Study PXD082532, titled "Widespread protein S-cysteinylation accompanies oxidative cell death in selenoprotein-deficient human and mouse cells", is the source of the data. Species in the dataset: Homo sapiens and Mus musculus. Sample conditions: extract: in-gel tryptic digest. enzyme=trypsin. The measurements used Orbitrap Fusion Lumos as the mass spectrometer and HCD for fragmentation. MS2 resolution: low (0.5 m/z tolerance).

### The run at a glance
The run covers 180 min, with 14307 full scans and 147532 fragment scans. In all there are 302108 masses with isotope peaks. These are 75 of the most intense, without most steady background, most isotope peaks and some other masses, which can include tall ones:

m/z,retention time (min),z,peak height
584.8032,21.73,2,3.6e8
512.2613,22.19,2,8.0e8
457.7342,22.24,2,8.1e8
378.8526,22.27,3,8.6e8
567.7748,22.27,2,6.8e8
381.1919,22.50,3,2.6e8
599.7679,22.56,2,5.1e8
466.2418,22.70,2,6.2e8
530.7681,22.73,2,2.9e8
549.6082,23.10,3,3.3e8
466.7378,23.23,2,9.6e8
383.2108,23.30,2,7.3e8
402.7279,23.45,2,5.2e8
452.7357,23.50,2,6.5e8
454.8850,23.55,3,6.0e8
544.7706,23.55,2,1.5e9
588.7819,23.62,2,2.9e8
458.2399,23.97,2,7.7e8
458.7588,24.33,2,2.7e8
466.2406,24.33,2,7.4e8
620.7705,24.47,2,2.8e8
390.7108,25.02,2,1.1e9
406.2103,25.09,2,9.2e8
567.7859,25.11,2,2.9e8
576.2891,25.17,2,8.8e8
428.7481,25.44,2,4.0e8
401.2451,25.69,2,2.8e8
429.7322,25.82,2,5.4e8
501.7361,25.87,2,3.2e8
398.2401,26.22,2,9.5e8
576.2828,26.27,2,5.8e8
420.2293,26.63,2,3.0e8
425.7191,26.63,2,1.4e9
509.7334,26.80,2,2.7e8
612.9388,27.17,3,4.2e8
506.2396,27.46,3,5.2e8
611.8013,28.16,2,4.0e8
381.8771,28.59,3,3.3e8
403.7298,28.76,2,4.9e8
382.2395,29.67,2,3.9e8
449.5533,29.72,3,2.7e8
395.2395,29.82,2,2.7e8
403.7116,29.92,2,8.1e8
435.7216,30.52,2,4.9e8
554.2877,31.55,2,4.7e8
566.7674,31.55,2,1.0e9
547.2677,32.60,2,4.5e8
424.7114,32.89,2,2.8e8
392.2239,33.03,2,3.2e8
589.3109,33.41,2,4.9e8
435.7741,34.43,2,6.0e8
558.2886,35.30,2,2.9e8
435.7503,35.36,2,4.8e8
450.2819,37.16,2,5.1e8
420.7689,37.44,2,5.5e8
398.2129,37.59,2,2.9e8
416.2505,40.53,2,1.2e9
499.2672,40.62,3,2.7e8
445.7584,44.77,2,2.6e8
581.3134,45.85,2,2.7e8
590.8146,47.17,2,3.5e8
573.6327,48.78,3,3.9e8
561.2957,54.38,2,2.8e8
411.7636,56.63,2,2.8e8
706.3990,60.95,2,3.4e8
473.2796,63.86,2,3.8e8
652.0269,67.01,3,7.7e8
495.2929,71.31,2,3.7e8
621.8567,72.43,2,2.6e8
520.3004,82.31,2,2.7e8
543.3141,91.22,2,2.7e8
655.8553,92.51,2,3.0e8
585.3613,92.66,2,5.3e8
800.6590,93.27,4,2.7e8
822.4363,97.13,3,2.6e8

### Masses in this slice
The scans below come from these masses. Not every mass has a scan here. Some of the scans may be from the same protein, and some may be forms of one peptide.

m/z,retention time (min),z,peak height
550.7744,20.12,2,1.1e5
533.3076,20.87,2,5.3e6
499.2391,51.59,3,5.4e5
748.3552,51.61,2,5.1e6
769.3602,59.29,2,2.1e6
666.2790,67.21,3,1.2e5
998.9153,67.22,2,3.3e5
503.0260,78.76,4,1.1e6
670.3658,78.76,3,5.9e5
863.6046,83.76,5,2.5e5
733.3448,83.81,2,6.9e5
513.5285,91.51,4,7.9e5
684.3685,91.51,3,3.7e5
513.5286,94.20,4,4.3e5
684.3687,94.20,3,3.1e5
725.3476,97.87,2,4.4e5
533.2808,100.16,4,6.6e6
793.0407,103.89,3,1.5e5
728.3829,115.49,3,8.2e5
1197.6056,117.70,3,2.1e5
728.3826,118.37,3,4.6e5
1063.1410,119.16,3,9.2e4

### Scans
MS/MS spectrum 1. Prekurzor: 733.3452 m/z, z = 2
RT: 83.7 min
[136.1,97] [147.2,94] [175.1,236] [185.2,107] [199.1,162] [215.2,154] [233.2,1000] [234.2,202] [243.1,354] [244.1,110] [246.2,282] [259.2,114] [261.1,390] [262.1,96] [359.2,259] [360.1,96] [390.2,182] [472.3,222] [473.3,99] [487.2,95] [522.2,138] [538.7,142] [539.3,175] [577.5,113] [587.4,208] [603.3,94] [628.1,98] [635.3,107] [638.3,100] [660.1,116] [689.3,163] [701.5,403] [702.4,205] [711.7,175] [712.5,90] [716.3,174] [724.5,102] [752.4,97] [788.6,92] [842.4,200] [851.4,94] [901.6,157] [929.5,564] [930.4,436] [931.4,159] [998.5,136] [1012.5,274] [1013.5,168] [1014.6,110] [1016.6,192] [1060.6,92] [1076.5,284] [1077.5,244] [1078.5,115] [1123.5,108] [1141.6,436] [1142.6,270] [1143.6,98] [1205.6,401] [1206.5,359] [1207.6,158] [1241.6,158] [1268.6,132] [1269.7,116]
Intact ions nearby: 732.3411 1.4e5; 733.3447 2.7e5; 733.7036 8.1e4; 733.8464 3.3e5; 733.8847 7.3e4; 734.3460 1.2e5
Candidate: FLEM[Oxidation]C[Nethylmaleimide]NDLLAR
Match confidence: 0.99
Close rivals: none
Peak annotations:
[136.1,97] [unknown] [147.2,94] [unknown] [175.1,236] [y1] [185.2,107] [unknown] [199.1,162] [unknown] [215.2,154] [unknown] [233.2,1000] [a2] [234.2,202] [unknown] [243.1,354] [b2-H2O] [244.1,110] [unknown] [246.2,282] [y2] [259.2,114] [unknown] [261.1,390] [b2] [262.1,96] [unknown] [359.2,259] [y3] [360.1,96] [unknown] [390.2,182] [b3] [472.3,222] [y4] [473.3,99] [unknown] [487.2,95] [unknown] [522.2,138] [unknown] [538.7,142] [unknown] [539.3,175] [unknown] [577.5,113] [unknown] [587.4,208] [y5] [603.3,94] [y9++] [628.1,98] [unknown] [635.3,107] [unknown] [638.3,100] [unknown] [660.1,116] [unknown] [689.3,163] [unknown] [701.5,403] [y6] [702.4,205] [y6 iso1] [711.7,175] [unknown] [712.5,90] [unknown] [716.3,174] [unknown] [724.5,102] [precursor-H2O++] [752.4,97] [unknown] [788.6,92] [unknown] [842.4,200] [unknown] [851.4,94] [a6] [901.6,157] [unknown] [929.5,564] [y7] [930.4,436] [unknown] [931.4,159] [unknown] [998.5,136] [unknown] [1012.5,274] [unknown] [1013.5,168] [unknown] [1014.6,110] [unknown] [1016.6,192] [unknown] [1060.6,92] [unknown] [1076.5,284] [y8] [1077.5,244] [y8 iso1] [1078.5,115] [unknown] [1123.5,108] [unknown] [1141.6,436] [unknown] [1142.6,270] [unknown] [1143.6,98] [unknown] [1205.6,401] [y9] [1206.5,359] [y9 iso1] [1207.6,158] [unknown] [1241.6,158] [unknown] [1268.6,132] [unknown] [1269.7,116] [unknown]

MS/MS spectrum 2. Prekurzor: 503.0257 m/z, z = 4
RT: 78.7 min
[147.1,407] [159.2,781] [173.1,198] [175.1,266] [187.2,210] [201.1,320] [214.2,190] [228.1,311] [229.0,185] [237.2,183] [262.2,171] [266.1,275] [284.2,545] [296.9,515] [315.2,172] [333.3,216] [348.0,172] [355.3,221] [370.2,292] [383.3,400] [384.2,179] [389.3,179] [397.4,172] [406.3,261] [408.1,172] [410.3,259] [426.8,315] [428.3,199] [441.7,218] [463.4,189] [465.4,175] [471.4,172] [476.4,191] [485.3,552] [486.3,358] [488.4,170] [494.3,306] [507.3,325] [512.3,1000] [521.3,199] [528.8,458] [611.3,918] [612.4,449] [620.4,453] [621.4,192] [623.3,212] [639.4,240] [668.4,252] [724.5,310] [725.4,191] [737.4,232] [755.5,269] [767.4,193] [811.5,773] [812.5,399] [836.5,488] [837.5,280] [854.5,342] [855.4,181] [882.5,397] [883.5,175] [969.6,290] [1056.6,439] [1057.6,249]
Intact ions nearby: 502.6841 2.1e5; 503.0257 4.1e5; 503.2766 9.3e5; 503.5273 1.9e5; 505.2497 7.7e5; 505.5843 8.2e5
Candidate: VNVHGIFSVSSASLVEVHK
Match confidence: 0.99
Close rivals: none
Peak annotations:
[147.1,407] [y1] [159.2,781] [unknown] [173.1,198] [unknown] [175.1,266] [unknown] [187.2,210] [unknown] [201.1,320] [unknown] [214.2,190] [b2] [228.1,311] [unknown] [229.0,185] [unknown] [237.2,183] [unknown] [262.2,171] [unknown] [266.1,275] [y2-H2O] [284.2,545] [y2] [296.9,515] [unknown] [315.2,172] [unknown] [333.3,216] [unknown] [348.0,172] [unknown] [355.3,221] [unknown] [370.2,292] [unknown] [383.3,400] [y3] [384.2,179] [unknown] [389.3,179] [unknown] [397.4,172] [unknown] [406.3,261] [y7++] [408.1,172] [unknown] [410.3,259] [unknown] [426.8,315] [unknown] [428.3,199] [unknown] [441.7,218] [unknown] [463.4,189] [unknown] [465.4,175] [unknown] [471.4,172] [unknown] [476.4,191] [y9-H2O++] [485.3,552] [y9++] [486.3,358] [unknown] [488.4,170] [unknown] [494.3,306] [unknown] [507.3,325] [b5] [512.3,1000] [y4] [521.3,199] [unknown] [528.8,458] [y10++] [611.3,918] [y5] [612.4,449] [y5 iso1] [620.4,453] [b6] [621.4,192] [b6 iso1] [623.3,212] [unknown] [639.4,240] [unknown] [668.4,252] [unknown] [724.5,310] [y6] [725.4,191] [y6 iso1] [737.4,232] [unknown] [755.5,269] [unknown] [767.4,193] [b7] [811.5,773] [y7] [812.5,399] [y7 iso1] [836.5,488] [b8-H2O] [837.5,280] [b8-H2O iso1] [854.5,342] [b8] [855.4,181] [b8 iso1] [882.5,397] [y8] [883.5,175] [y8 iso1] [969.6,290] [y9] [1056.6,439] [y10] [1057.6,249] [y10 iso1]

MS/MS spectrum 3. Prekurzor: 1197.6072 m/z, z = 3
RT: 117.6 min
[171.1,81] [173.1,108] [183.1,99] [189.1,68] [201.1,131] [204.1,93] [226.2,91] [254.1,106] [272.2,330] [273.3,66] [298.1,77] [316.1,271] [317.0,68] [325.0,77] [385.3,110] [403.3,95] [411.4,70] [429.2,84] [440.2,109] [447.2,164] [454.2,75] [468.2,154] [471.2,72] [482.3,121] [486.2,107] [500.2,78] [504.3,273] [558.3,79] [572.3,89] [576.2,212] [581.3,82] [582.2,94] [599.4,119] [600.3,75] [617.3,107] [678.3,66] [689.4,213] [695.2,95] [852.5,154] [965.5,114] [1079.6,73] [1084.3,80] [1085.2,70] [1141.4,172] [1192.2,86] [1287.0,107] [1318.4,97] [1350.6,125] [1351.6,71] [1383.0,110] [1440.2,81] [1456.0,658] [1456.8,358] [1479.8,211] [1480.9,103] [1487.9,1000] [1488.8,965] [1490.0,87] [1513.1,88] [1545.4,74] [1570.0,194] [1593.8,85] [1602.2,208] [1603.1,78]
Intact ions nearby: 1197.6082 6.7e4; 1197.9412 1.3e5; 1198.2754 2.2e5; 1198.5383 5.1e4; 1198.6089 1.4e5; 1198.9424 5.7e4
Candidate: TSTVDLPIENQLLWQIDREM[Oxidation]LNLYIENEGK
Match confidence: 0.99
Close rivals: none
Peak annotations:
[171.1,81] [b2-H2O] [173.1,108] [unknown] [183.1,99] [unknown] [189.1,68] [b2] [201.1,131] [unknown] [204.1,93] [y2] [226.2,91] [unknown] [254.1,106] [unknown] [272.2,330] [b3-H2O] [273.3,66] [unknown] [298.1,77] [unknown] [316.1,271] [y3-NH3] [317.0,68] [unknown] [325.0,77] [unknown] [385.3,110] [unknown] [403.3,95] [unknown] [411.4,70] [unknown] [429.2,84] [y4-H2O] [440.2,109] [unknown] [447.2,164] [y4] [454.2,75] [unknown] [468.2,154] [unknown] [471.2,72] [unknown] [482.3,121] [unknown] [486.2,107] [b5-H2O] [500.2,78] [unknown] [504.3,273] [b5] [558.3,79] [y5-H2O] [572.3,89] [unknown] [576.2,212] [y5] [581.3,82] [unknown] [582.2,94] [unknown] [599.4,119] [b6-H2O] [600.3,75] [unknown] [617.3,107] [b6] [678.3,66] [unknown] [689.4,213] [y6] [695.2,95] [unknown] [852.5,154] [y7] [965.5,114] [y8] [1079.6,73] [y9] [1084.3,80] [y17++] [1085.2,70] [unknown] [1141.4,172] [unknown] [1192.2,86] [unknown] [1287.0,107] [unknown] [1318.4,97] [y21++] [1350.6,125] [unknown] [1351.6,71] [unknown] [1383.0,110] [y22++] [1440.2,81] [unknown] [1456.0,658] [unknown] [1456.8,358] [unknown] [1479.8,211] [unknown] [1480.9,103] [unknown] [1487.9,1000] [y24++] [1488.8,965] [unknown] [1490.0,87] [unknown] [1513.1,88] [unknown] [1545.4,74] [unknown] [1570.0,194] [unknown] [1593.8,85] [unknown] [1602.2,208] [y26++] [1603.1,78] [unknown]

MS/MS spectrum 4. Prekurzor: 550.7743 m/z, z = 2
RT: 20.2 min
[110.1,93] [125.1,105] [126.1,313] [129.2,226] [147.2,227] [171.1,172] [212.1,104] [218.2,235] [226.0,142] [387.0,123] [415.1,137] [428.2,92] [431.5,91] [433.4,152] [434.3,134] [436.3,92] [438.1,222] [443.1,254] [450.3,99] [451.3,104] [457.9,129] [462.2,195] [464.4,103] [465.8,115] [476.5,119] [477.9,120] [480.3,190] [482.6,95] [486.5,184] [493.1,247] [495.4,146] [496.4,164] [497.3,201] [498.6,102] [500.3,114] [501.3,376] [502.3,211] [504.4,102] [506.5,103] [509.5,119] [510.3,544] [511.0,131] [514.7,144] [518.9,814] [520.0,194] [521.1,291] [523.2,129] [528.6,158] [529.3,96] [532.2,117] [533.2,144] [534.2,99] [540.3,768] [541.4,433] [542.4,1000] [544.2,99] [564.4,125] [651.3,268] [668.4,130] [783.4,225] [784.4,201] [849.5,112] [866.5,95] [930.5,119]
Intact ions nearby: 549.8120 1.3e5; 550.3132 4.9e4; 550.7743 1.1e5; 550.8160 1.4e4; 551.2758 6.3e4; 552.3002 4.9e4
Candidate: [Acetyl]-KM[Oxidation]DQPPQAK
Match confidence: 0.85
Close rivals: none
Peak annotations:
[110.1,93] [unknown] [125.1,105] [unknown] [126.1,313] [unknown] [129.2,226] [unknown] [147.2,227] [y1] [171.1,172] [b1] [212.1,104] [unknown] [218.2,235] [y2] [226.0,142] [unknown] [387.0,123] [unknown] [415.1,137] [unknown] [428.2,92] [unknown] [431.5,91] [unknown] [433.4,152] [unknown] [434.3,134] [unknown] [436.3,92] [unknown] [438.1,222] [unknown] [443.1,254] [unknown] [450.3,99] [unknown] [451.3,104] [unknown] [457.9,129] [unknown] [462.2,195] [unknown] [464.4,103] [unknown] [465.8,115] [y8++] [476.5,119] [unknown] [477.9,120] [unknown] [480.3,190] [unknown] [482.6,95] [unknown] [486.5,184] [unknown] [493.1,247] [unknown] [495.4,146] [unknown] [496.4,164] [unknown] [497.3,201] [unknown] [498.6,102] [unknown] [500.3,114] [unknown] [501.3,376] [unknown] [502.3,211] [unknown] [504.4,102] [unknown] [506.5,103] [unknown] [509.5,119] [unknown] [510.3,544] [unknown] [511.0,131] [unknown] [514.7,144] [unknown] [518.9,814] [unknown] [520.0,194] [unknown] [521.1,291] [unknown] [523.2,129] [unknown] [528.6,158] [unknown] [529.3,96] [unknown] [532.2,117] [unknown] [533.2,144] [unknown] [534.2,99] [unknown] [540.3,768] [y5] [541.4,433] [unknown] [542.4,1000] [unknown] [544.2,99] [b4-NH3] [564.4,125] [unknown] [651.3,268] [unknown] [668.4,130] [y6] [783.4,225] [y7] [784.4,201] [unknown] [849.5,112] [unknown] [866.5,95] [unknown] [930.5,119] [y8]

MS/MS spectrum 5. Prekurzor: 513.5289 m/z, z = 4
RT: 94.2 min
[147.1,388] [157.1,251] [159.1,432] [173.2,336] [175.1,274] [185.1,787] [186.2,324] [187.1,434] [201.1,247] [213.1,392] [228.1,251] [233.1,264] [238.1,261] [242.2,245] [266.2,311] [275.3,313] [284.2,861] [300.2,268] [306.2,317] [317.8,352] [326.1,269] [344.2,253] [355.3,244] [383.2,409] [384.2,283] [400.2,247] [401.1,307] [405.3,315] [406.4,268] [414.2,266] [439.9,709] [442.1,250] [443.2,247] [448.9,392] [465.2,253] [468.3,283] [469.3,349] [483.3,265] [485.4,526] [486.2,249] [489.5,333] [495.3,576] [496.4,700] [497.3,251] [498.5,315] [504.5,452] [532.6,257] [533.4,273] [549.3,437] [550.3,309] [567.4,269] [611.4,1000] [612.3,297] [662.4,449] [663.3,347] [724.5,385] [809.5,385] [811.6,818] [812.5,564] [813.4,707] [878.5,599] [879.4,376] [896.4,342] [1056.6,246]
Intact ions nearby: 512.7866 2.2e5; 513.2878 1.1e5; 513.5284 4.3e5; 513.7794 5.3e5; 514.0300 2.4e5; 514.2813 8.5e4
Against scan 2, the neutral mass is about 42.01 Da heavier. Shared peaks include that scan's y1, y2, y3, y5, y6, y7, y9++ and y10. Moved by the same mass: scan 2's b5 to 549.3, b6 to 662.4, b7 to 809.5, b8 to 896.4.
Candidate: [Acetyl]-VNVHGIFSVSSASLVEVHK
Match confidence: 0.85
Close rivals: none
Peak annotations:
[147.1,388] [y1] [157.1,251] [unknown] [159.1,432] [unknown] [173.2,336] [unknown] [175.1,274] [unknown] [185.1,787] [unknown] [186.2,324] [unknown] [187.1,434] [unknown] [201.1,247] [unknown] [213.1,392] [unknown] [228.1,251] [a2] [233.1,264] [unknown] [238.1,261] [b2-H2O] [242.2,245] [unknown] [266.2,311] [y2-H2O] [275.3,313] [b5++] [284.2,861] [y2] [300.2,268] [unknown] [306.2,317] [y5++] [317.8,352] [unknown] [326.1,269] [unknown] [344.2,253] [unknown] [355.3,244] [b3] [383.2,409] [y3] [384.2,283] [unknown] [400.2,247] [unknown] [401.1,307] [unknown] [405.3,315] [b7++] [406.4,268] [unknown] [414.2,266] [unknown] [439.9,709] [unknown] [442.1,250] [unknown] [443.2,247] [unknown] [448.9,392] [b8++] [465.2,253] [unknown] [468.3,283] [unknown] [469.3,349] [unknown] [483.3,265] [unknown] [485.4,526] [y9++] [486.2,249] [unknown] [489.5,333] [unknown] [495.3,576] [unknown] [496.4,700] [unknown] [497.3,251] [unknown] [498.5,315] [b9++] [504.5,452] [unknown] [532.6,257] [unknown] [533.4,273] [unknown] [549.3,437] [b5] [550.3,309] [unknown] [567.4,269] [unknown] [611.4,1000] [y5] [612.3,297] [y5 iso1] [662.4,449] [b6] [663.3,347] [unknown] [724.5,385] [y6] [809.5,385] [b7] [811.6,818] [y7] [812.5,564] [unknown] [813.4,707] [unknown] [878.5,599] [b8-H2O] [879.4,376] [b8-H2O iso1] [896.4,342] [b8] [1056.6,246] [y10]

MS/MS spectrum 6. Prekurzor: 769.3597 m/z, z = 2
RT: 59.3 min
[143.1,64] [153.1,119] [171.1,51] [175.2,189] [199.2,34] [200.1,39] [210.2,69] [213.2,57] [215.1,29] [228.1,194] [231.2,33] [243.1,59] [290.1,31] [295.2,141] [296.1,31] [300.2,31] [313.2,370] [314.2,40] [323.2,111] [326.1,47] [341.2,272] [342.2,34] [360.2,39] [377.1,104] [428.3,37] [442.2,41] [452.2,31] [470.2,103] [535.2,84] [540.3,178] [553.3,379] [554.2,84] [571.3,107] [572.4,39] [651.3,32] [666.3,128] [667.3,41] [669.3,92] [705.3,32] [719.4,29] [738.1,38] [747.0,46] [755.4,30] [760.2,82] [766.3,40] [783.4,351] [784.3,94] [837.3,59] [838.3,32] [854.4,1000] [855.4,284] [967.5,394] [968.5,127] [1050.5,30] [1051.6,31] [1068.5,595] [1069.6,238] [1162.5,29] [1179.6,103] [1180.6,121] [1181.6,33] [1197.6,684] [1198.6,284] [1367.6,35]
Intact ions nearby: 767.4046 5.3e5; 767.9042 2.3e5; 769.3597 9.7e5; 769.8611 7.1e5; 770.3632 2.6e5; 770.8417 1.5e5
Candidate: [Acetyl]-AGGIETIANEYSDR
Match confidence: 0.60
Close rivals: none
Peak annotations:
[143.1,64] [a2] [153.1,119] [b2-H2O] [171.1,51] [b2] [175.2,189] [y1] [199.2,34] [unknown] [200.1,39] [a3] [210.2,69] [b3-H2O] [213.2,57] [unknown] [215.1,29] [unknown] [228.1,194] [b3] [231.2,33] [unknown] [243.1,59] [unknown] [290.1,31] [y2] [295.2,141] [unknown] [296.1,31] [unknown] [300.2,31] [unknown] [313.2,370] [a4] [314.2,40] [unknown] [323.2,111] [b4-H2O] [326.1,47] [unknown] [341.2,272] [b4] [342.2,34] [unknown] [360.2,39] [y3-NH3] [377.1,104] [y3] [428.3,37] [unknown] [442.2,41] [a5] [452.2,31] [b5-H2O] [470.2,103] [b5] [535.2,84] [y9++] [540.3,178] [y4] [553.3,379] [b6-H2O] [554.2,84] [b6-H2O iso1] [571.3,107] [b6] [572.4,39] [b6 iso1] [651.3,32] [y5-H2O] [666.3,128] [b7-H2O] [667.3,41] [b7-H2O iso1] [669.3,92] [y5] [705.3,32] [unknown] [719.4,29] [unknown] [738.1,38] [unknown] [747.0,46] [unknown] [755.4,30] [b8] [760.2,82] [precursor-H2O++] [766.3,40] [y6-NH3] [783.4,351] [y6] [784.3,94] [y6 iso1] [837.3,59] [y7-NH3] [838.3,32] [y7-NH3 iso1] [854.4,1000] [y7] [855.4,284] [y7 iso1] [967.5,394] [y8] [968.5,127] [y8 iso1] [1050.5,30] [y9-H2O] [1051.6,31] [y9-NH3] [1068.5,595] [y9] [1069.6,238] [y9 iso1] [1162.5,29] [unknown] [1179.6,103] [y10-H2O] [1180.6,121] [y10-NH3] [1181.6,33] [y10-NH3 iso1] [1197.6,684] [y10] [1198.6,284] [y10 iso1] [1367.6,35] [y12]

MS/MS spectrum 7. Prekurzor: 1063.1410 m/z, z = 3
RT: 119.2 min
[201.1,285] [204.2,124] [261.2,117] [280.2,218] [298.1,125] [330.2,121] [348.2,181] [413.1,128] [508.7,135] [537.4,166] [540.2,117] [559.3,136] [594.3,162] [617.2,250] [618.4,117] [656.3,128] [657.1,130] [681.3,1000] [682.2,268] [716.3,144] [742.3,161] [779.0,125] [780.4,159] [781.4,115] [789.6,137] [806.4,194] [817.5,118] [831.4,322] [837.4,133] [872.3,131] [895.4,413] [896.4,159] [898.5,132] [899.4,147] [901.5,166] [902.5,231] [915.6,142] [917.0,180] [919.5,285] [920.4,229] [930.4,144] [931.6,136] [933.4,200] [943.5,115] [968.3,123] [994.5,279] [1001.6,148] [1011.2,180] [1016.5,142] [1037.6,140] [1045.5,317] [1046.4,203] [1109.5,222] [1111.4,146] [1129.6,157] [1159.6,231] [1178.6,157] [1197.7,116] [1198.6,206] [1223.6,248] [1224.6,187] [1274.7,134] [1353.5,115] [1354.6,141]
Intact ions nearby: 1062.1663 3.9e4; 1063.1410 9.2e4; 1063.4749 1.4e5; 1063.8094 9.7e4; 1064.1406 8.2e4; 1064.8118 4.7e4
Candidate: LM[Oxidation]SANASDLPLSIEC[Nethylmaleimide]FMNDVDVSGTM[Oxidation]NR
Match confidence: 0.99
Close rivals: none
Peak annotations:
[201.1,285] [unknown] [204.2,124] [unknown] [261.2,117] [b2] [280.2,218] [unknown] [298.1,125] [unknown] [330.2,121] [b3-H2O] [348.2,181] [b3] [413.1,128] [unknown] [508.7,135] [unknown] [537.4,166] [y4] [540.2,117] [unknown] [559.3,136] [unknown] [594.3,162] [y5] [617.2,250] [unknown] [618.4,117] [unknown] [656.3,128] [unknown] [657.1,130] [unknown] [681.3,1000] [y6] [682.2,268] [y6 iso1] [716.3,144] [unknown] [742.3,161] [unknown] [779.0,125] [unknown] [780.4,159] [y7] [781.4,115] [unknown] [789.6,137] [unknown] [806.4,194] [b8] [817.5,118] [unknown] [831.4,322] [unknown] [837.4,133] [unknown] [872.3,131] [unknown] [895.4,413] [y8] [896.4,159] [y8 iso1] [898.5,132] [unknown] [899.4,147] [unknown] [901.5,166] [b9-H2O] [902.5,231] [unknown] [915.6,142] [unknown] [917.0,180] [unknown] [919.5,285] [b9] [920.4,229] [unknown] [930.4,144] [unknown] [931.6,136] [unknown] [933.4,200] [unknown] [943.5,115] [unknown] [968.3,123] [unknown] [994.5,279] [y9] [1001.6,148] [unknown] [1011.2,180] [unknown] [1016.5,142] [b10] [1037.6,140] [unknown] [1045.5,317] [unknown] [1046.4,203] [unknown] [1109.5,222] [y10] [1111.4,146] [unknown] [1129.6,157] [b11] [1159.6,231] [unknown] [1178.6,157] [unknown] [1197.7,116] [unknown] [1198.6,206] [b12-H2O] [1223.6,248] [y11] [1224.6,187] [y11 iso1] [1274.7,134] [unknown] [1353.5,115] [unknown] [1354.6,141] [y12]

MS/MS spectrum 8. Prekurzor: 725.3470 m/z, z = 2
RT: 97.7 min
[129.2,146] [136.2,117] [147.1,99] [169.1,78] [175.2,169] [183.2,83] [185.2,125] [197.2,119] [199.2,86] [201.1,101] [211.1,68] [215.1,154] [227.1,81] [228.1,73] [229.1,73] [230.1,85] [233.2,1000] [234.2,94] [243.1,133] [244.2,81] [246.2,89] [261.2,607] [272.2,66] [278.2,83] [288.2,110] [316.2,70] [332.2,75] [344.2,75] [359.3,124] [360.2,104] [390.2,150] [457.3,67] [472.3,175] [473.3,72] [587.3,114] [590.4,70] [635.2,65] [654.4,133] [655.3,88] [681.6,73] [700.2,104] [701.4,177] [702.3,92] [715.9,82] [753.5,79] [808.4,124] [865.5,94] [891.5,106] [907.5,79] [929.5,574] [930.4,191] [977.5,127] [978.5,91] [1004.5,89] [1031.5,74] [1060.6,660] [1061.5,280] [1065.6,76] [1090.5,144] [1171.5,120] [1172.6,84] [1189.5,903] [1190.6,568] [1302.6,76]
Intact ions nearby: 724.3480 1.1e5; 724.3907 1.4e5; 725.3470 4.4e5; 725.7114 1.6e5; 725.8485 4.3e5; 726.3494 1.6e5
Compared with scan 1, the neutral mass is about 16.00 Da lighter. Recurring here: that scan's b3, y1, y2, y3, y4, y5, y6 and y7. Shifted by that mass: that scan's y8 to 1060.6, y9 to 1189.5.
Candidate: FLEMC[Nethylmaleimide]NDLLAR
Match confidence: 0.99
Close rivals: none
Peak annotations:
[129.2,146] [unknown] [136.2,117] [unknown] [147.1,99] [unknown] [169.1,78] [unknown] [175.2,169] [y1] [183.2,83] [unknown] [185.2,125] [unknown] [197.2,119] [unknown] [199.2,86] [unknown] [201.1,101] [unknown] [211.1,68] [unknown] [215.1,154] [unknown] [227.1,81] [unknown] [228.1,73] [unknown] [229.1,73] [y2-NH3] [230.1,85] [unknown] [233.2,1000] [a2] [234.2,94] [unknown] [243.1,133] [b2-H2O] [244.2,81] [unknown] [246.2,89] [y2] [261.2,607] [b2] [272.2,66] [unknown] [278.2,83] [unknown] [288.2,110] [unknown] [316.2,70] [unknown] [332.2,75] [unknown] [344.2,75] [unknown] [359.3,124] [y3] [360.2,104] [unknown] [390.2,150] [b3] [457.3,67] [unknown] [472.3,175] [y4] [473.3,72] [y4 iso1] [587.3,114] [y5] [590.4,70] [unknown] [635.2,65] [unknown] [654.4,133] [unknown] [655.3,88] [unknown] [681.6,73] [unknown] [700.2,104] [unknown] [701.4,177] [y6] [702.3,92] [y6 iso1] [715.9,82] [unknown] [753.5,79] [unknown] [808.4,124] [unknown] [865.5,94] [unknown] [891.5,106] [unknown] [907.5,79] [unknown] [929.5,574] [y7] [930.4,191] [y7 iso1] [977.5,127] [unknown] [978.5,91] [unknown] [1004.5,89] [unknown] [1031.5,74] [unknown] [1060.6,660] [y8] [1061.5,280] [y8 iso1] [1065.6,76] [unknown] [1090.5,144] [unknown] [1171.5,120] [y9-H2O] [1172.6,84] [y9-H2O iso1] [1189.5,903] [y9] [1190.6,568] [y9 iso1] [1302.6,76] [y10]

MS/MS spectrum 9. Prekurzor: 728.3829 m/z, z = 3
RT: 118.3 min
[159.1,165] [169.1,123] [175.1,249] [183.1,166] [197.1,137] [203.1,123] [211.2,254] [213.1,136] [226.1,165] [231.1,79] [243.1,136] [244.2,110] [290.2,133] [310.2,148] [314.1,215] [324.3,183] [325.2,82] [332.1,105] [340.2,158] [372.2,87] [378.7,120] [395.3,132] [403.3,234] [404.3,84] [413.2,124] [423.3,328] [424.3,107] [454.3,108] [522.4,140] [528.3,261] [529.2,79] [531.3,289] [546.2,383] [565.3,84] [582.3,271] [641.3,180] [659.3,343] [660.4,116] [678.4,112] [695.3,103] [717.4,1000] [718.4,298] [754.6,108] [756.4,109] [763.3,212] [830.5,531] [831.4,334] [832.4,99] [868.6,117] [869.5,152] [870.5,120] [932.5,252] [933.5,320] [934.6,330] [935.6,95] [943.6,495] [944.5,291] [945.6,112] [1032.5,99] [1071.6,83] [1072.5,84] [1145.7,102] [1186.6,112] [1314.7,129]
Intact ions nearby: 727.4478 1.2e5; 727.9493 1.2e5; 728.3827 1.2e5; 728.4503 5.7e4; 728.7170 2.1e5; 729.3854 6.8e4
Candidate: [Acetyl]-TSTVDLPIENQLLWQIDR
Match confidence: 0.85
Close rivals: none
Peak annotations:
[159.1,165] [imm(W)] [169.1,123] [unknown] [175.1,249] [y1] [183.1,166] [unknown] [197.1,137] [unknown] [203.1,123] [a2] [211.2,254] [unknown] [213.1,136] [b2-H2O] [226.1,165] [unknown] [231.1,79] [b2] [243.1,136] [unknown] [244.2,110] [unknown] [290.2,133] [y2] [310.2,148] [unknown] [314.1,215] [b3-H2O] [324.3,183] [unknown] [325.2,82] [unknown] [332.1,105] [b3] [340.2,158] [unknown] [372.2,87] [unknown] [378.7,120] [unknown] [395.3,132] [unknown] [403.3,234] [y3] [404.3,84] [y3 iso1] [413.2,124] [b4-H2O] [423.3,328] [unknown] [424.3,107] [unknown] [454.3,108] [unknown] [522.4,140] [unknown] [528.3,261] [b5-H2O] [529.2,79] [b5-H2O iso1] [531.3,289] [y4] [546.2,383] [b5] [565.3,84] [unknown] [582.3,271] [unknown] [641.3,180] [b6-H2O] [659.3,343] [b6] [660.4,116] [b6 iso1] [678.4,112] [unknown] [695.3,103] [unknown] [717.4,1000] [y5] [718.4,298] [y5 iso1] [754.6,108] [unknown] [756.4,109] [b7] [763.3,212] [unknown] [830.5,531] [y6] [831.4,334] [y6 iso1] [832.4,99] [unknown] [868.6,117] [unknown] [869.5,152] [b8] [870.5,120] [unknown] [932.5,252] [unknown] [933.5,320] [unknown] [934.6,330] [unknown] [935.6,95] [unknown] [943.6,495] [y7] [944.5,291] [y7 iso1] [945.6,112] [unknown] [1032.5,99] [unknown] [1071.6,83] [y8] [1072.5,84] [unknown] [1145.7,102] [unknown] [1186.6,112] [unknown] [1314.7,129] [y10]

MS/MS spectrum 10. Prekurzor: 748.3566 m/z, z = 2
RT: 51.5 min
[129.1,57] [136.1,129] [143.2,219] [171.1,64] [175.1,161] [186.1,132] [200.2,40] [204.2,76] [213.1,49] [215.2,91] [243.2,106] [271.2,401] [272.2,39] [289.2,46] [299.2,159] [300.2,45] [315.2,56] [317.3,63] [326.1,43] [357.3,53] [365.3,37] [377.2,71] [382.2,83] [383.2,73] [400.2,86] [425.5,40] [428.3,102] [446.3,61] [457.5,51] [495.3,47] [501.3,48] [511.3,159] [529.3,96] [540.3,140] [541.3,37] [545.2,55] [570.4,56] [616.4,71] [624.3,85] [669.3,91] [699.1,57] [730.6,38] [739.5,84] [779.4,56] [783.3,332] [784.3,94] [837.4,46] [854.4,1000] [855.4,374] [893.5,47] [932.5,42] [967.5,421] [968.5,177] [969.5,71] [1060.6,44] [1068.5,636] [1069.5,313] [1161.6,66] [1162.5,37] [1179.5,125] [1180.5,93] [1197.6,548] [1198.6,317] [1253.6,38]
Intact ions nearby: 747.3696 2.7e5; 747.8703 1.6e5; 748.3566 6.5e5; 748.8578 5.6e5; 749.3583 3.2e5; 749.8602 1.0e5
Candidate: AGGIETIANEYSDR
Match confidence: 0.99
Close rivals: none
Peak annotations:
[129.1,57] [b2] [136.1,129] [imm(Y)] [143.2,219] [unknown] [171.1,64] [unknown] [175.1,161] [y1] [186.1,132] [b3] [200.2,40] [unknown] [204.2,76] [unknown] [213.1,49] [unknown] [215.2,91] [unknown] [243.2,106] [unknown] [271.2,401] [a4] [272.2,39] [unknown] [289.2,46] [unknown] [299.2,159] [b4] [300.2,45] [unknown] [315.2,56] [unknown] [317.3,63] [unknown] [326.1,43] [unknown] [357.3,53] [unknown] [365.3,37] [unknown] [377.2,71] [y3] [382.2,83] [unknown] [383.2,73] [unknown] [400.2,86] [a5] [425.5,40] [unknown] [428.3,102] [b5] [446.3,61] [unknown] [457.5,51] [unknown] [495.3,47] [unknown] [501.3,48] [a6] [511.3,159] [b6-H2O] [529.3,96] [b6] [540.3,140] [y4] [541.3,37] [y4 iso1] [545.2,55] [unknown] [570.4,56] [unknown] [616.4,71] [unknown] [624.3,85] [b7-H2O] [669.3,91] [y5] [699.1,57] [unknown] [730.6,38] [unknown] [739.5,84] [precursor-H2O++] [779.4,56] [unknown] [783.3,332] [y6] [784.3,94] [y6 iso1] [837.4,46] [y7-NH3] [854.4,1000] [y7] [855.4,374] [y7 iso1] [893.5,47] [unknown] [932.5,42] [unknown] [967.5,421] [y8] [968.5,177] [y8 iso1] [969.5,71] [unknown] [1060.6,44] [unknown] [1068.5,636] [y9] [1069.5,313] [y9 iso1] [1161.6,66] [unknown] [1162.5,37] [unknown] [1179.5,125] [y10-H2O] [1180.5,93] [unknown] [1197.6,548] [y10] [1198.6,317] [y10 iso1] [1253.6,38] [unknown]

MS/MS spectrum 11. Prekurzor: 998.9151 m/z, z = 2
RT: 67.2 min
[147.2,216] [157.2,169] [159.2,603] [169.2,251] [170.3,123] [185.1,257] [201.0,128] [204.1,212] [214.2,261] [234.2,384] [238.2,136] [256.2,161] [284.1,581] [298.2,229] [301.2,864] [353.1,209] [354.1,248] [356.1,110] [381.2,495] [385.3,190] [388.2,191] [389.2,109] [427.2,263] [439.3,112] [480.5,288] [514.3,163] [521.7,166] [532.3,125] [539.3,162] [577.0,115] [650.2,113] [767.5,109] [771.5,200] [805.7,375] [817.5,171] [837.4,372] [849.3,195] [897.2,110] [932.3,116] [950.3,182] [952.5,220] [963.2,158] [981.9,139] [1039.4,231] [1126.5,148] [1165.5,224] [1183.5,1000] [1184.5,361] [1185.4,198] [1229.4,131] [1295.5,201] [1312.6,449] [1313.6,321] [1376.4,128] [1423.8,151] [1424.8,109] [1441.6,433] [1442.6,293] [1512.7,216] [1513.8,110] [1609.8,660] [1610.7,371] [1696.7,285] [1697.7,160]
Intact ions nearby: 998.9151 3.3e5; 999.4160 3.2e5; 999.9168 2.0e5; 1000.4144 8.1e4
Candidate: WNSPAEEGSSDC[Nethylmaleimide]EVFSK
Match confidence: 0.99
Close rivals: none
Peak annotations:
[147.2,216] [y1] [157.2,169] [unknown] [159.2,603] [unknown] [169.2,251] [unknown] [170.3,123] [unknown] [185.1,257] [unknown] [201.0,128] [unknown] [204.1,212] [unknown] [214.2,261] [unknown] [234.2,384] [y2] [238.2,136] [unknown] [256.2,161] [unknown] [284.1,581] [b2-NH3] [298.2,229] [unknown] [301.2,864] [b2] [353.1,209] [unknown] [354.1,248] [unknown] [356.1,110] [unknown] [381.2,495] [y3] [385.3,190] [unknown] [388.2,191] [b3] [389.2,109] [unknown] [427.2,263] [unknown] [439.3,112] [unknown] [480.5,288] [unknown] [514.3,163] [unknown] [521.7,166] [unknown] [532.3,125] [unknown] [539.3,162] [b5-NH3] [577.0,115] [unknown] [650.2,113] [unknown] [767.5,109] [unknown] [771.5,200] [unknown] [805.7,375] [y14++] [817.5,171] [unknown] [837.4,372] [y6] [849.3,195] [unknown] [897.2,110] [unknown] [932.3,116] [unknown] [950.3,182] [unknown] [952.5,220] [y7] [963.2,158] [unknown] [981.9,139] [unknown] [1039.4,231] [y8] [1126.5,148] [y9] [1165.5,224] [y10-H2O] [1183.5,1000] [y10] [1184.5,361] [y10 iso1] [1185.4,198] [unknown] [1229.4,131] [unknown] [1295.5,201] [y11-NH3] [1312.6,449] [y11] [1313.6,321] [y11 iso1] [1376.4,128] [unknown] [1423.8,151] [unknown] [1424.8,109] [unknown] [1441.6,433] [y12] [1442.6,293] [y12 iso1] [1512.7,216] [y13] [1513.8,110] [y13 iso1] [1609.8,660] [y14] [1610.7,371] [y14 iso1] [1696.7,285] [y15] [1697.7,160] [y15 iso1]

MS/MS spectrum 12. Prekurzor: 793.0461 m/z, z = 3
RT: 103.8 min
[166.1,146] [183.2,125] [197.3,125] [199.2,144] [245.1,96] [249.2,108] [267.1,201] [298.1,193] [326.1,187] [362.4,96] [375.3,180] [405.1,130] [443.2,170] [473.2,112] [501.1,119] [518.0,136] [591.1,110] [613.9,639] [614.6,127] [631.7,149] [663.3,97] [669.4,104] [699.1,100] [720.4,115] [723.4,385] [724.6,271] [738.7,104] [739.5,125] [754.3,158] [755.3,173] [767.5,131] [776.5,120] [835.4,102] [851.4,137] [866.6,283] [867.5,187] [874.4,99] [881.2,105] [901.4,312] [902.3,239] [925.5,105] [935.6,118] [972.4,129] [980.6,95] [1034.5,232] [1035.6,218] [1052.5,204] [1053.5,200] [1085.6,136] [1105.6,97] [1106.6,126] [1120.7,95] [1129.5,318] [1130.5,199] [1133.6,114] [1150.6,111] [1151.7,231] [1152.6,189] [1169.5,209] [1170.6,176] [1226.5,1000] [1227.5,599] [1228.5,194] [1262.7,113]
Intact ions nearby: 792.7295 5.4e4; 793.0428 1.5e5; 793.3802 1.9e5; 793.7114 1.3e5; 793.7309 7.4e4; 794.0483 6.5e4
Candidate: KPVVDC[Nethylmaleimide]VVSVPC[Nethylmaleimide]FYTDAER
Match confidence: 0.99
Close rivals: none
Peak annotations:
[166.1,146] [unknown] [183.2,125] [unknown] [197.3,125] [unknown] [199.2,144] [unknown] [245.1,96] [unknown] [249.2,108] [unknown] [267.1,201] [unknown] [298.1,193] [unknown] [326.1,187] [unknown] [362.4,96] [unknown] [375.3,180] [y3] [405.1,130] [unknown] [443.2,170] [unknown] [473.2,112] [y4-NH3] [501.1,119] [unknown] [518.0,136] [b9-H2O++] [591.1,110] [unknown] [613.9,639] [y9++] [614.6,127] [unknown] [631.7,149] [unknown] [663.3,97] [y10++] [669.4,104] [unknown] [699.1,100] [unknown] [720.4,115] [unknown] [723.4,385] [unknown] [724.6,271] [unknown] [738.7,104] [unknown] [739.5,125] [unknown] [754.3,158] [y6] [755.3,173] [unknown] [767.5,131] [b6] [776.5,120] [unknown] [835.4,102] [unknown] [851.4,137] [unknown] [866.6,283] [b7] [867.5,187] [b7 iso1] [874.4,99] [unknown] [881.2,105] [unknown] [901.4,312] [y7] [902.3,239] [unknown] [925.5,105] [unknown] [935.6,118] [b15-H2O++] [972.4,129] [unknown] [980.6,95] [unknown] [1034.5,232] [b9-H2O] [1035.6,218] [unknown] [1052.5,204] [b9] [1053.5,200] [unknown] [1085.6,136] [unknown] [1105.6,97] [unknown] [1106.6,126] [unknown] [1120.7,95] [unknown] [1129.5,318] [y8] [1130.5,199] [y8 iso1] [1133.6,114] [b10-H2O] [1150.6,111] [unknown] [1151.7,231] [b10] [1152.6,189] [b10 iso1] [1169.5,209] [unknown] [1170.6,176] [unknown] [1226.5,1000] [y9] [1227.5,599] [y9 iso1] [1228.5,194] [unknown] [1262.7,113] [unknown]

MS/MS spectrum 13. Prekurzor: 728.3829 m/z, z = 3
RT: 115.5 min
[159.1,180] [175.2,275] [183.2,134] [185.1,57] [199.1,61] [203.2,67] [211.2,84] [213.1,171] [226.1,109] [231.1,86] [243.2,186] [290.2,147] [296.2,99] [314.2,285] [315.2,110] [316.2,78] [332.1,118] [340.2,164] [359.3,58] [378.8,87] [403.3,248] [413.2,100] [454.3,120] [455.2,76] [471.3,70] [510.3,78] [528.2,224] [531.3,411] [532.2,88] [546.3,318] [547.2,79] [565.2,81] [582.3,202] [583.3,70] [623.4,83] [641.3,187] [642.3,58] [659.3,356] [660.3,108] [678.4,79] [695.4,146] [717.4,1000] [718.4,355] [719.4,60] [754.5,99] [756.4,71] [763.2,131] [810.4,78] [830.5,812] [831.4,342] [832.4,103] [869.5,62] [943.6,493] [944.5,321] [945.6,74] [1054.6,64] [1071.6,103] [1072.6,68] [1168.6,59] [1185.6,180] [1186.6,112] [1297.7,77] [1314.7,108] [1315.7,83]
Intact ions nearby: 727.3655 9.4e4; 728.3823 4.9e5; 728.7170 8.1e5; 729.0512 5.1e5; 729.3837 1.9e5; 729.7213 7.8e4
The same precursor as scan 9, but 3 min earlier. The peaks in common include that scan's y2, y3, y4, y5, y6, y7, y8 and y10.
Candidate: [Acetyl]-TSTVDLPIENQLLWQIDR
Match confidence: 0.80
Close rivals: none
Peak annotations:
[159.1,180] [imm(W)] [175.2,275] [y1] [183.2,134] [unknown] [185.1,57] [unknown] [199.1,61] [unknown] [203.2,67] [a2] [211.2,84] [unknown] [213.1,171] [b2-H2O] [226.1,109] [unknown] [231.1,86] [b2] [243.2,186] [unknown] [290.2,147] [y2] [296.2,99] [unknown] [314.2,285] [b3-H2O] [315.2,110] [unknown] [316.2,78] [unknown] [332.1,118] [b3] [340.2,164] [unknown] [359.3,58] [y5++] [378.8,87] [b7++] [403.3,248] [y3] [413.2,100] [b4-H2O] [454.3,120] [unknown] [455.2,76] [unknown] [471.3,70] [unknown] [510.3,78] [unknown] [528.2,224] [b5-H2O] [531.3,411] [y4] [532.2,88] [y4 iso1] [546.3,318] [b5] [547.2,79] [b5 iso1] [565.2,81] [unknown] [582.3,202] [unknown] [583.3,70] [unknown] [623.4,83] [unknown] [641.3,187] [b6-H2O] [642.3,58] [b6-H2O iso1] [659.3,356] [b6] [660.3,108] [b6 iso1] [678.4,79] [unknown] [695.4,146] [unknown] [717.4,1000] [y5] [718.4,355] [y5 iso1] [719.4,60] [unknown] [754.5,99] [unknown] [756.4,71] [b7] [763.2,131] [y12++] [810.4,78] [y13-H2O++] [830.5,812] [y6] [831.4,342] [y6 iso1] [832.4,103] [unknown] [869.5,62] [b8] [943.6,493] [y7] [944.5,321] [y7 iso1] [945.6,74] [unknown] [1054.6,64] [y8-NH3] [1071.6,103] [y8] [1072.6,68] [y8 iso1] [1168.6,59] [y9-NH3] [1185.6,180] [y9] [1186.6,112] [y9 iso1] [1297.7,77] [y10-NH3] [1314.7,108] [y10] [1315.7,83] [y10 iso1]

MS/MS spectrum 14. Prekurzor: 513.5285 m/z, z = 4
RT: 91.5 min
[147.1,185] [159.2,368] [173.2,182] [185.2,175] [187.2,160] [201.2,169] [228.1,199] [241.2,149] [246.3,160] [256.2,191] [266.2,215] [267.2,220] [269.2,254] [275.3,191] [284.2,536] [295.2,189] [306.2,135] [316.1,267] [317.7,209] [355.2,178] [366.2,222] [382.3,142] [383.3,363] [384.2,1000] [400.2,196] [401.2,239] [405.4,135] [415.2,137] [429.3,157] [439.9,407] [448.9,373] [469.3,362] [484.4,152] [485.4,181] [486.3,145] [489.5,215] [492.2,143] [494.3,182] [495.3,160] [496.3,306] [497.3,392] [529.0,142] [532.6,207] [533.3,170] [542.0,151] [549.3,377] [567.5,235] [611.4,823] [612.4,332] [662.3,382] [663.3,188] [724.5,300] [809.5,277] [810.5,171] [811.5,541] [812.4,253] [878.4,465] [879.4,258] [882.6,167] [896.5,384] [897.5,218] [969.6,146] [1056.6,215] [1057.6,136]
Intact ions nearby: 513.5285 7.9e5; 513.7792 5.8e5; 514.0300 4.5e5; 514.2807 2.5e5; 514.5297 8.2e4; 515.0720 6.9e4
Same precursor as scan 5, but 3 min earlier. Shared peaks include scan 5's y2, y3, y5, y5++, y6, y7, y9++ and y10.
Candidate: [Acetyl]-VNVHGIFSVSSASLVEVHK
Match confidence: 0.90
Close rivals: none
Peak annotations:
[147.1,185] [y1] [159.2,368] [unknown] [173.2,182] [unknown] [185.2,175] [unknown] [187.2,160] [unknown] [201.2,169] [unknown] [228.1,199] [a2] [241.2,149] [unknown] [246.3,160] [unknown] [256.2,191] [b2] [266.2,215] [unknown] [267.2,220] [unknown] [269.2,254] [unknown] [275.3,191] [b5++] [284.2,536] [y2] [295.2,189] [unknown] [306.2,135] [y5++] [316.1,267] [unknown] [317.7,209] [unknown] [355.2,178] [b3] [366.2,222] [y3-NH3] [382.3,142] [unknown] [383.3,363] [y3] [384.2,1000] [unknown] [400.2,196] [unknown] [401.2,239] [unknown] [405.4,135] [b7++] [415.2,137] [unknown] [429.3,157] [unknown] [439.9,407] [unknown] [448.9,373] [b8++] [469.3,362] [unknown] [484.4,152] [unknown] [485.4,181] [y9++] [486.3,145] [unknown] [489.5,215] [b9-H2O++] [492.2,143] [b4] [494.3,182] [y4-H2O] [495.3,160] [unknown] [496.3,306] [unknown] [497.3,392] [unknown] [529.0,142] [y10++] [532.6,207] [unknown] [533.3,170] [unknown] [542.0,151] [b10++] [549.3,377] [b5] [567.5,235] [unknown] [611.4,823] [y5] [612.4,332] [y5 iso1] [662.3,382] [b6] [663.3,188] [b6 iso1] [724.5,300] [y6] [809.5,277] [b7] [810.5,171] [b7 iso1] [811.5,541] [y7] [812.4,253] [y7 iso1] [878.4,465] [b8-H2O] [879.4,258] [unknown] [882.6,167] [y8] [896.5,384] [b8] [897.5,218] [b8 iso1] [969.6,146] [y9] [1056.6,215] [y10] [1057.6,136] [y10 iso1]

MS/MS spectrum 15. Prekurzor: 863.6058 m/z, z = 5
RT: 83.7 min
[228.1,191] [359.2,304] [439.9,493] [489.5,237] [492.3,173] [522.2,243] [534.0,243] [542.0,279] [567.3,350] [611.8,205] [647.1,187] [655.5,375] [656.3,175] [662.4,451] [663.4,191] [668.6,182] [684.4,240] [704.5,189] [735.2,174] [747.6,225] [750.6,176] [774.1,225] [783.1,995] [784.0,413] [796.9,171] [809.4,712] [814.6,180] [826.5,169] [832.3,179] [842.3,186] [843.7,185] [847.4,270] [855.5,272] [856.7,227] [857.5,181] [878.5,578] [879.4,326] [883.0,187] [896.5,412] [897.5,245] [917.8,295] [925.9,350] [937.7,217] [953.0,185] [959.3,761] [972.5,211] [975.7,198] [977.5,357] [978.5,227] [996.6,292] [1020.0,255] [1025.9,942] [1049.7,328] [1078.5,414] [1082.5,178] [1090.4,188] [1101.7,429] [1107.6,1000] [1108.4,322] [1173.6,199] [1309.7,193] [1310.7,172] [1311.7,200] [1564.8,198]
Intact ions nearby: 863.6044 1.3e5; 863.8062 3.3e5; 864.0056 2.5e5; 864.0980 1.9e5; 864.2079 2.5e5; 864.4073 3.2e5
Compared with scan 14, this peptide measures about 2262.91 Da heavier. The peaks in common include scan 14's b4, b7, b8 and b10++.
Candidate: [Acetyl]-VNVHGIFSVSSASLVEVHKSEENEEPM[Oxidation]ETDQNAKEEEK
Match confidence: 0.70
Close rivals: none
Peak annotations:
[228.1,191] [a2] [359.2,304] [unknown] [439.9,493] [unknown] [489.5,237] [unknown] [492.3,173] [b4] [522.2,243] [unknown] [534.0,243] [unknown] [542.0,279] [b10++] [567.3,350] [unknown] [611.8,205] [unknown] [647.1,187] [unknown] [655.5,375] [unknown] [656.3,175] [unknown] [662.4,451] [y5 or b6] [663.4,191] [unknown] [668.6,182] [unknown] [684.4,240] [unknown] [704.5,189] [unknown] [735.2,174] [unknown] [747.6,225] [unknown] [750.6,176] [b21+++] [774.1,225] [unknown] [783.1,995] [y13++] [784.0,413] [unknown] [796.9,171] [unknown] [809.4,712] [b7] [814.6,180] [unknown] [826.5,169] [unknown] [832.3,179] [unknown] [842.3,186] [unknown] [843.7,185] [unknown] [847.4,270] [y7] [855.5,272] [unknown] [856.7,227] [unknown] [857.5,181] [unknown] [878.5,578] [b8-H2O] [879.4,326] [b8-H2O iso1] [883.0,187] [y22+++] [896.5,412] [b8] [897.5,245] [b8 iso1] [917.8,295] [b25+++] [925.9,350] [y23+++] [937.7,217] [unknown] [953.0,185] [unknown] [959.3,761] [unknown] [972.5,211] [unknown] [975.7,198] [unknown] [977.5,357] [b9-H2O] [978.5,227] [unknown] [996.6,292] [y25+++] [1020.0,255] [unknown] [1025.9,942] [y26+++] [1049.7,328] [unknown] [1078.5,414] [y28+++] [1082.5,178] [b10] [1090.4,188] [y9] [1101.7,429] [unknown] [1107.6,1000] [y29+++] [1108.4,322] [unknown] [1173.6,199] [y10-H2O] [1309.7,193] [b13-H2O] [1310.7,172] [b13-H2O iso1] [1311.7,200] [unknown] [1564.8,198] [y13]

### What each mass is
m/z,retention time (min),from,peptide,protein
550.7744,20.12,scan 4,[Acetyl]-KM[Oxidation]DQPPQAK,HSPA4
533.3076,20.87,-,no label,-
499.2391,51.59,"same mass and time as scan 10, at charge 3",AGGIETIANEYSDR,HSPA4
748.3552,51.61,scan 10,AGGIETIANEYSDR,HSPA4
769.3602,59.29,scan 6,[Acetyl]-AGGIETIANEYSDR (uncertain),"HSPA4, if the peptide is right"
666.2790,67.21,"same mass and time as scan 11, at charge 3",WNSPAEEGSSDC[Nethylmaleimide]EVFSK,HSPA4
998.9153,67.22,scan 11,WNSPAEEGSSDC[Nethylmaleimide]EVFSK,HSPA4
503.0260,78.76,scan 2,VNVHGIFSVSSASLVEVHK,HSPA4
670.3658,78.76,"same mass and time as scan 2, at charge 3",VNVHGIFSVSSASLVEVHK,HSPA4
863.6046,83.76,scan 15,[Acetyl]-VNVHGIFSVSSASLVEVHKSEENEEPM[Oxidation]ETDQNAKEEEK (uncertain),"HSPA4, if the peptide is right"
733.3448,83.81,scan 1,FLEM[Oxidation]C[Nethylmaleimide]NDLLAR,HSPA4
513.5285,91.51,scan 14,[Acetyl]-VNVHGIFSVSSASLVEVHK,HSPA4
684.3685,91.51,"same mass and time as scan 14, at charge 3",[Acetyl]-VNVHGIFSVSSASLVEVHK,HSPA4
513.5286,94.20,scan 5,[Acetyl]-VNVHGIFSVSSASLVEVHK,HSPA4
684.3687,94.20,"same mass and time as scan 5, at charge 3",[Acetyl]-VNVHGIFSVSSASLVEVHK,HSPA4
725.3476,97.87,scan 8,FLEMC[Nethylmaleimide]NDLLAR,HSPA4
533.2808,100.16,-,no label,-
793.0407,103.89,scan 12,KPVVDC[Nethylmaleimide]VVSVPC[Nethylmaleimide]FYTDAER,HSPA4
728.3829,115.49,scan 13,[Acetyl]-TSTVDLPIENQLLWQIDR (uncertain),"HSPA4, if the peptide is right"
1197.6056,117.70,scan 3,TSTVDLPIENQLLWQIDREM[Oxidation]LNLYIENEGK,HSPA4
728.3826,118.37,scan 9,[Acetyl]-TSTVDLPIENQLLWQIDR,HSPA4
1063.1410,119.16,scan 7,LM[Oxidation]SANASDLPLSIEC[Nethylmaleimide]FMNDVDVSGTM[Oxidation]NR,HSPA4

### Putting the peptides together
- Scans 1, 2, 3, 4, 5, 7, 8, 9, 10, 11, 12 and 14: 9 peptides of Heat shock 70 kDa protein 4 (HSPA4, P34932, Homo sapiens). These scans cover residues 20-33, 135-153, 276-303, 306-316, 406-422, 484-502, 560-568 and 574-603 of its 840 residues. Scans 6, 13 and 15 may belong here too.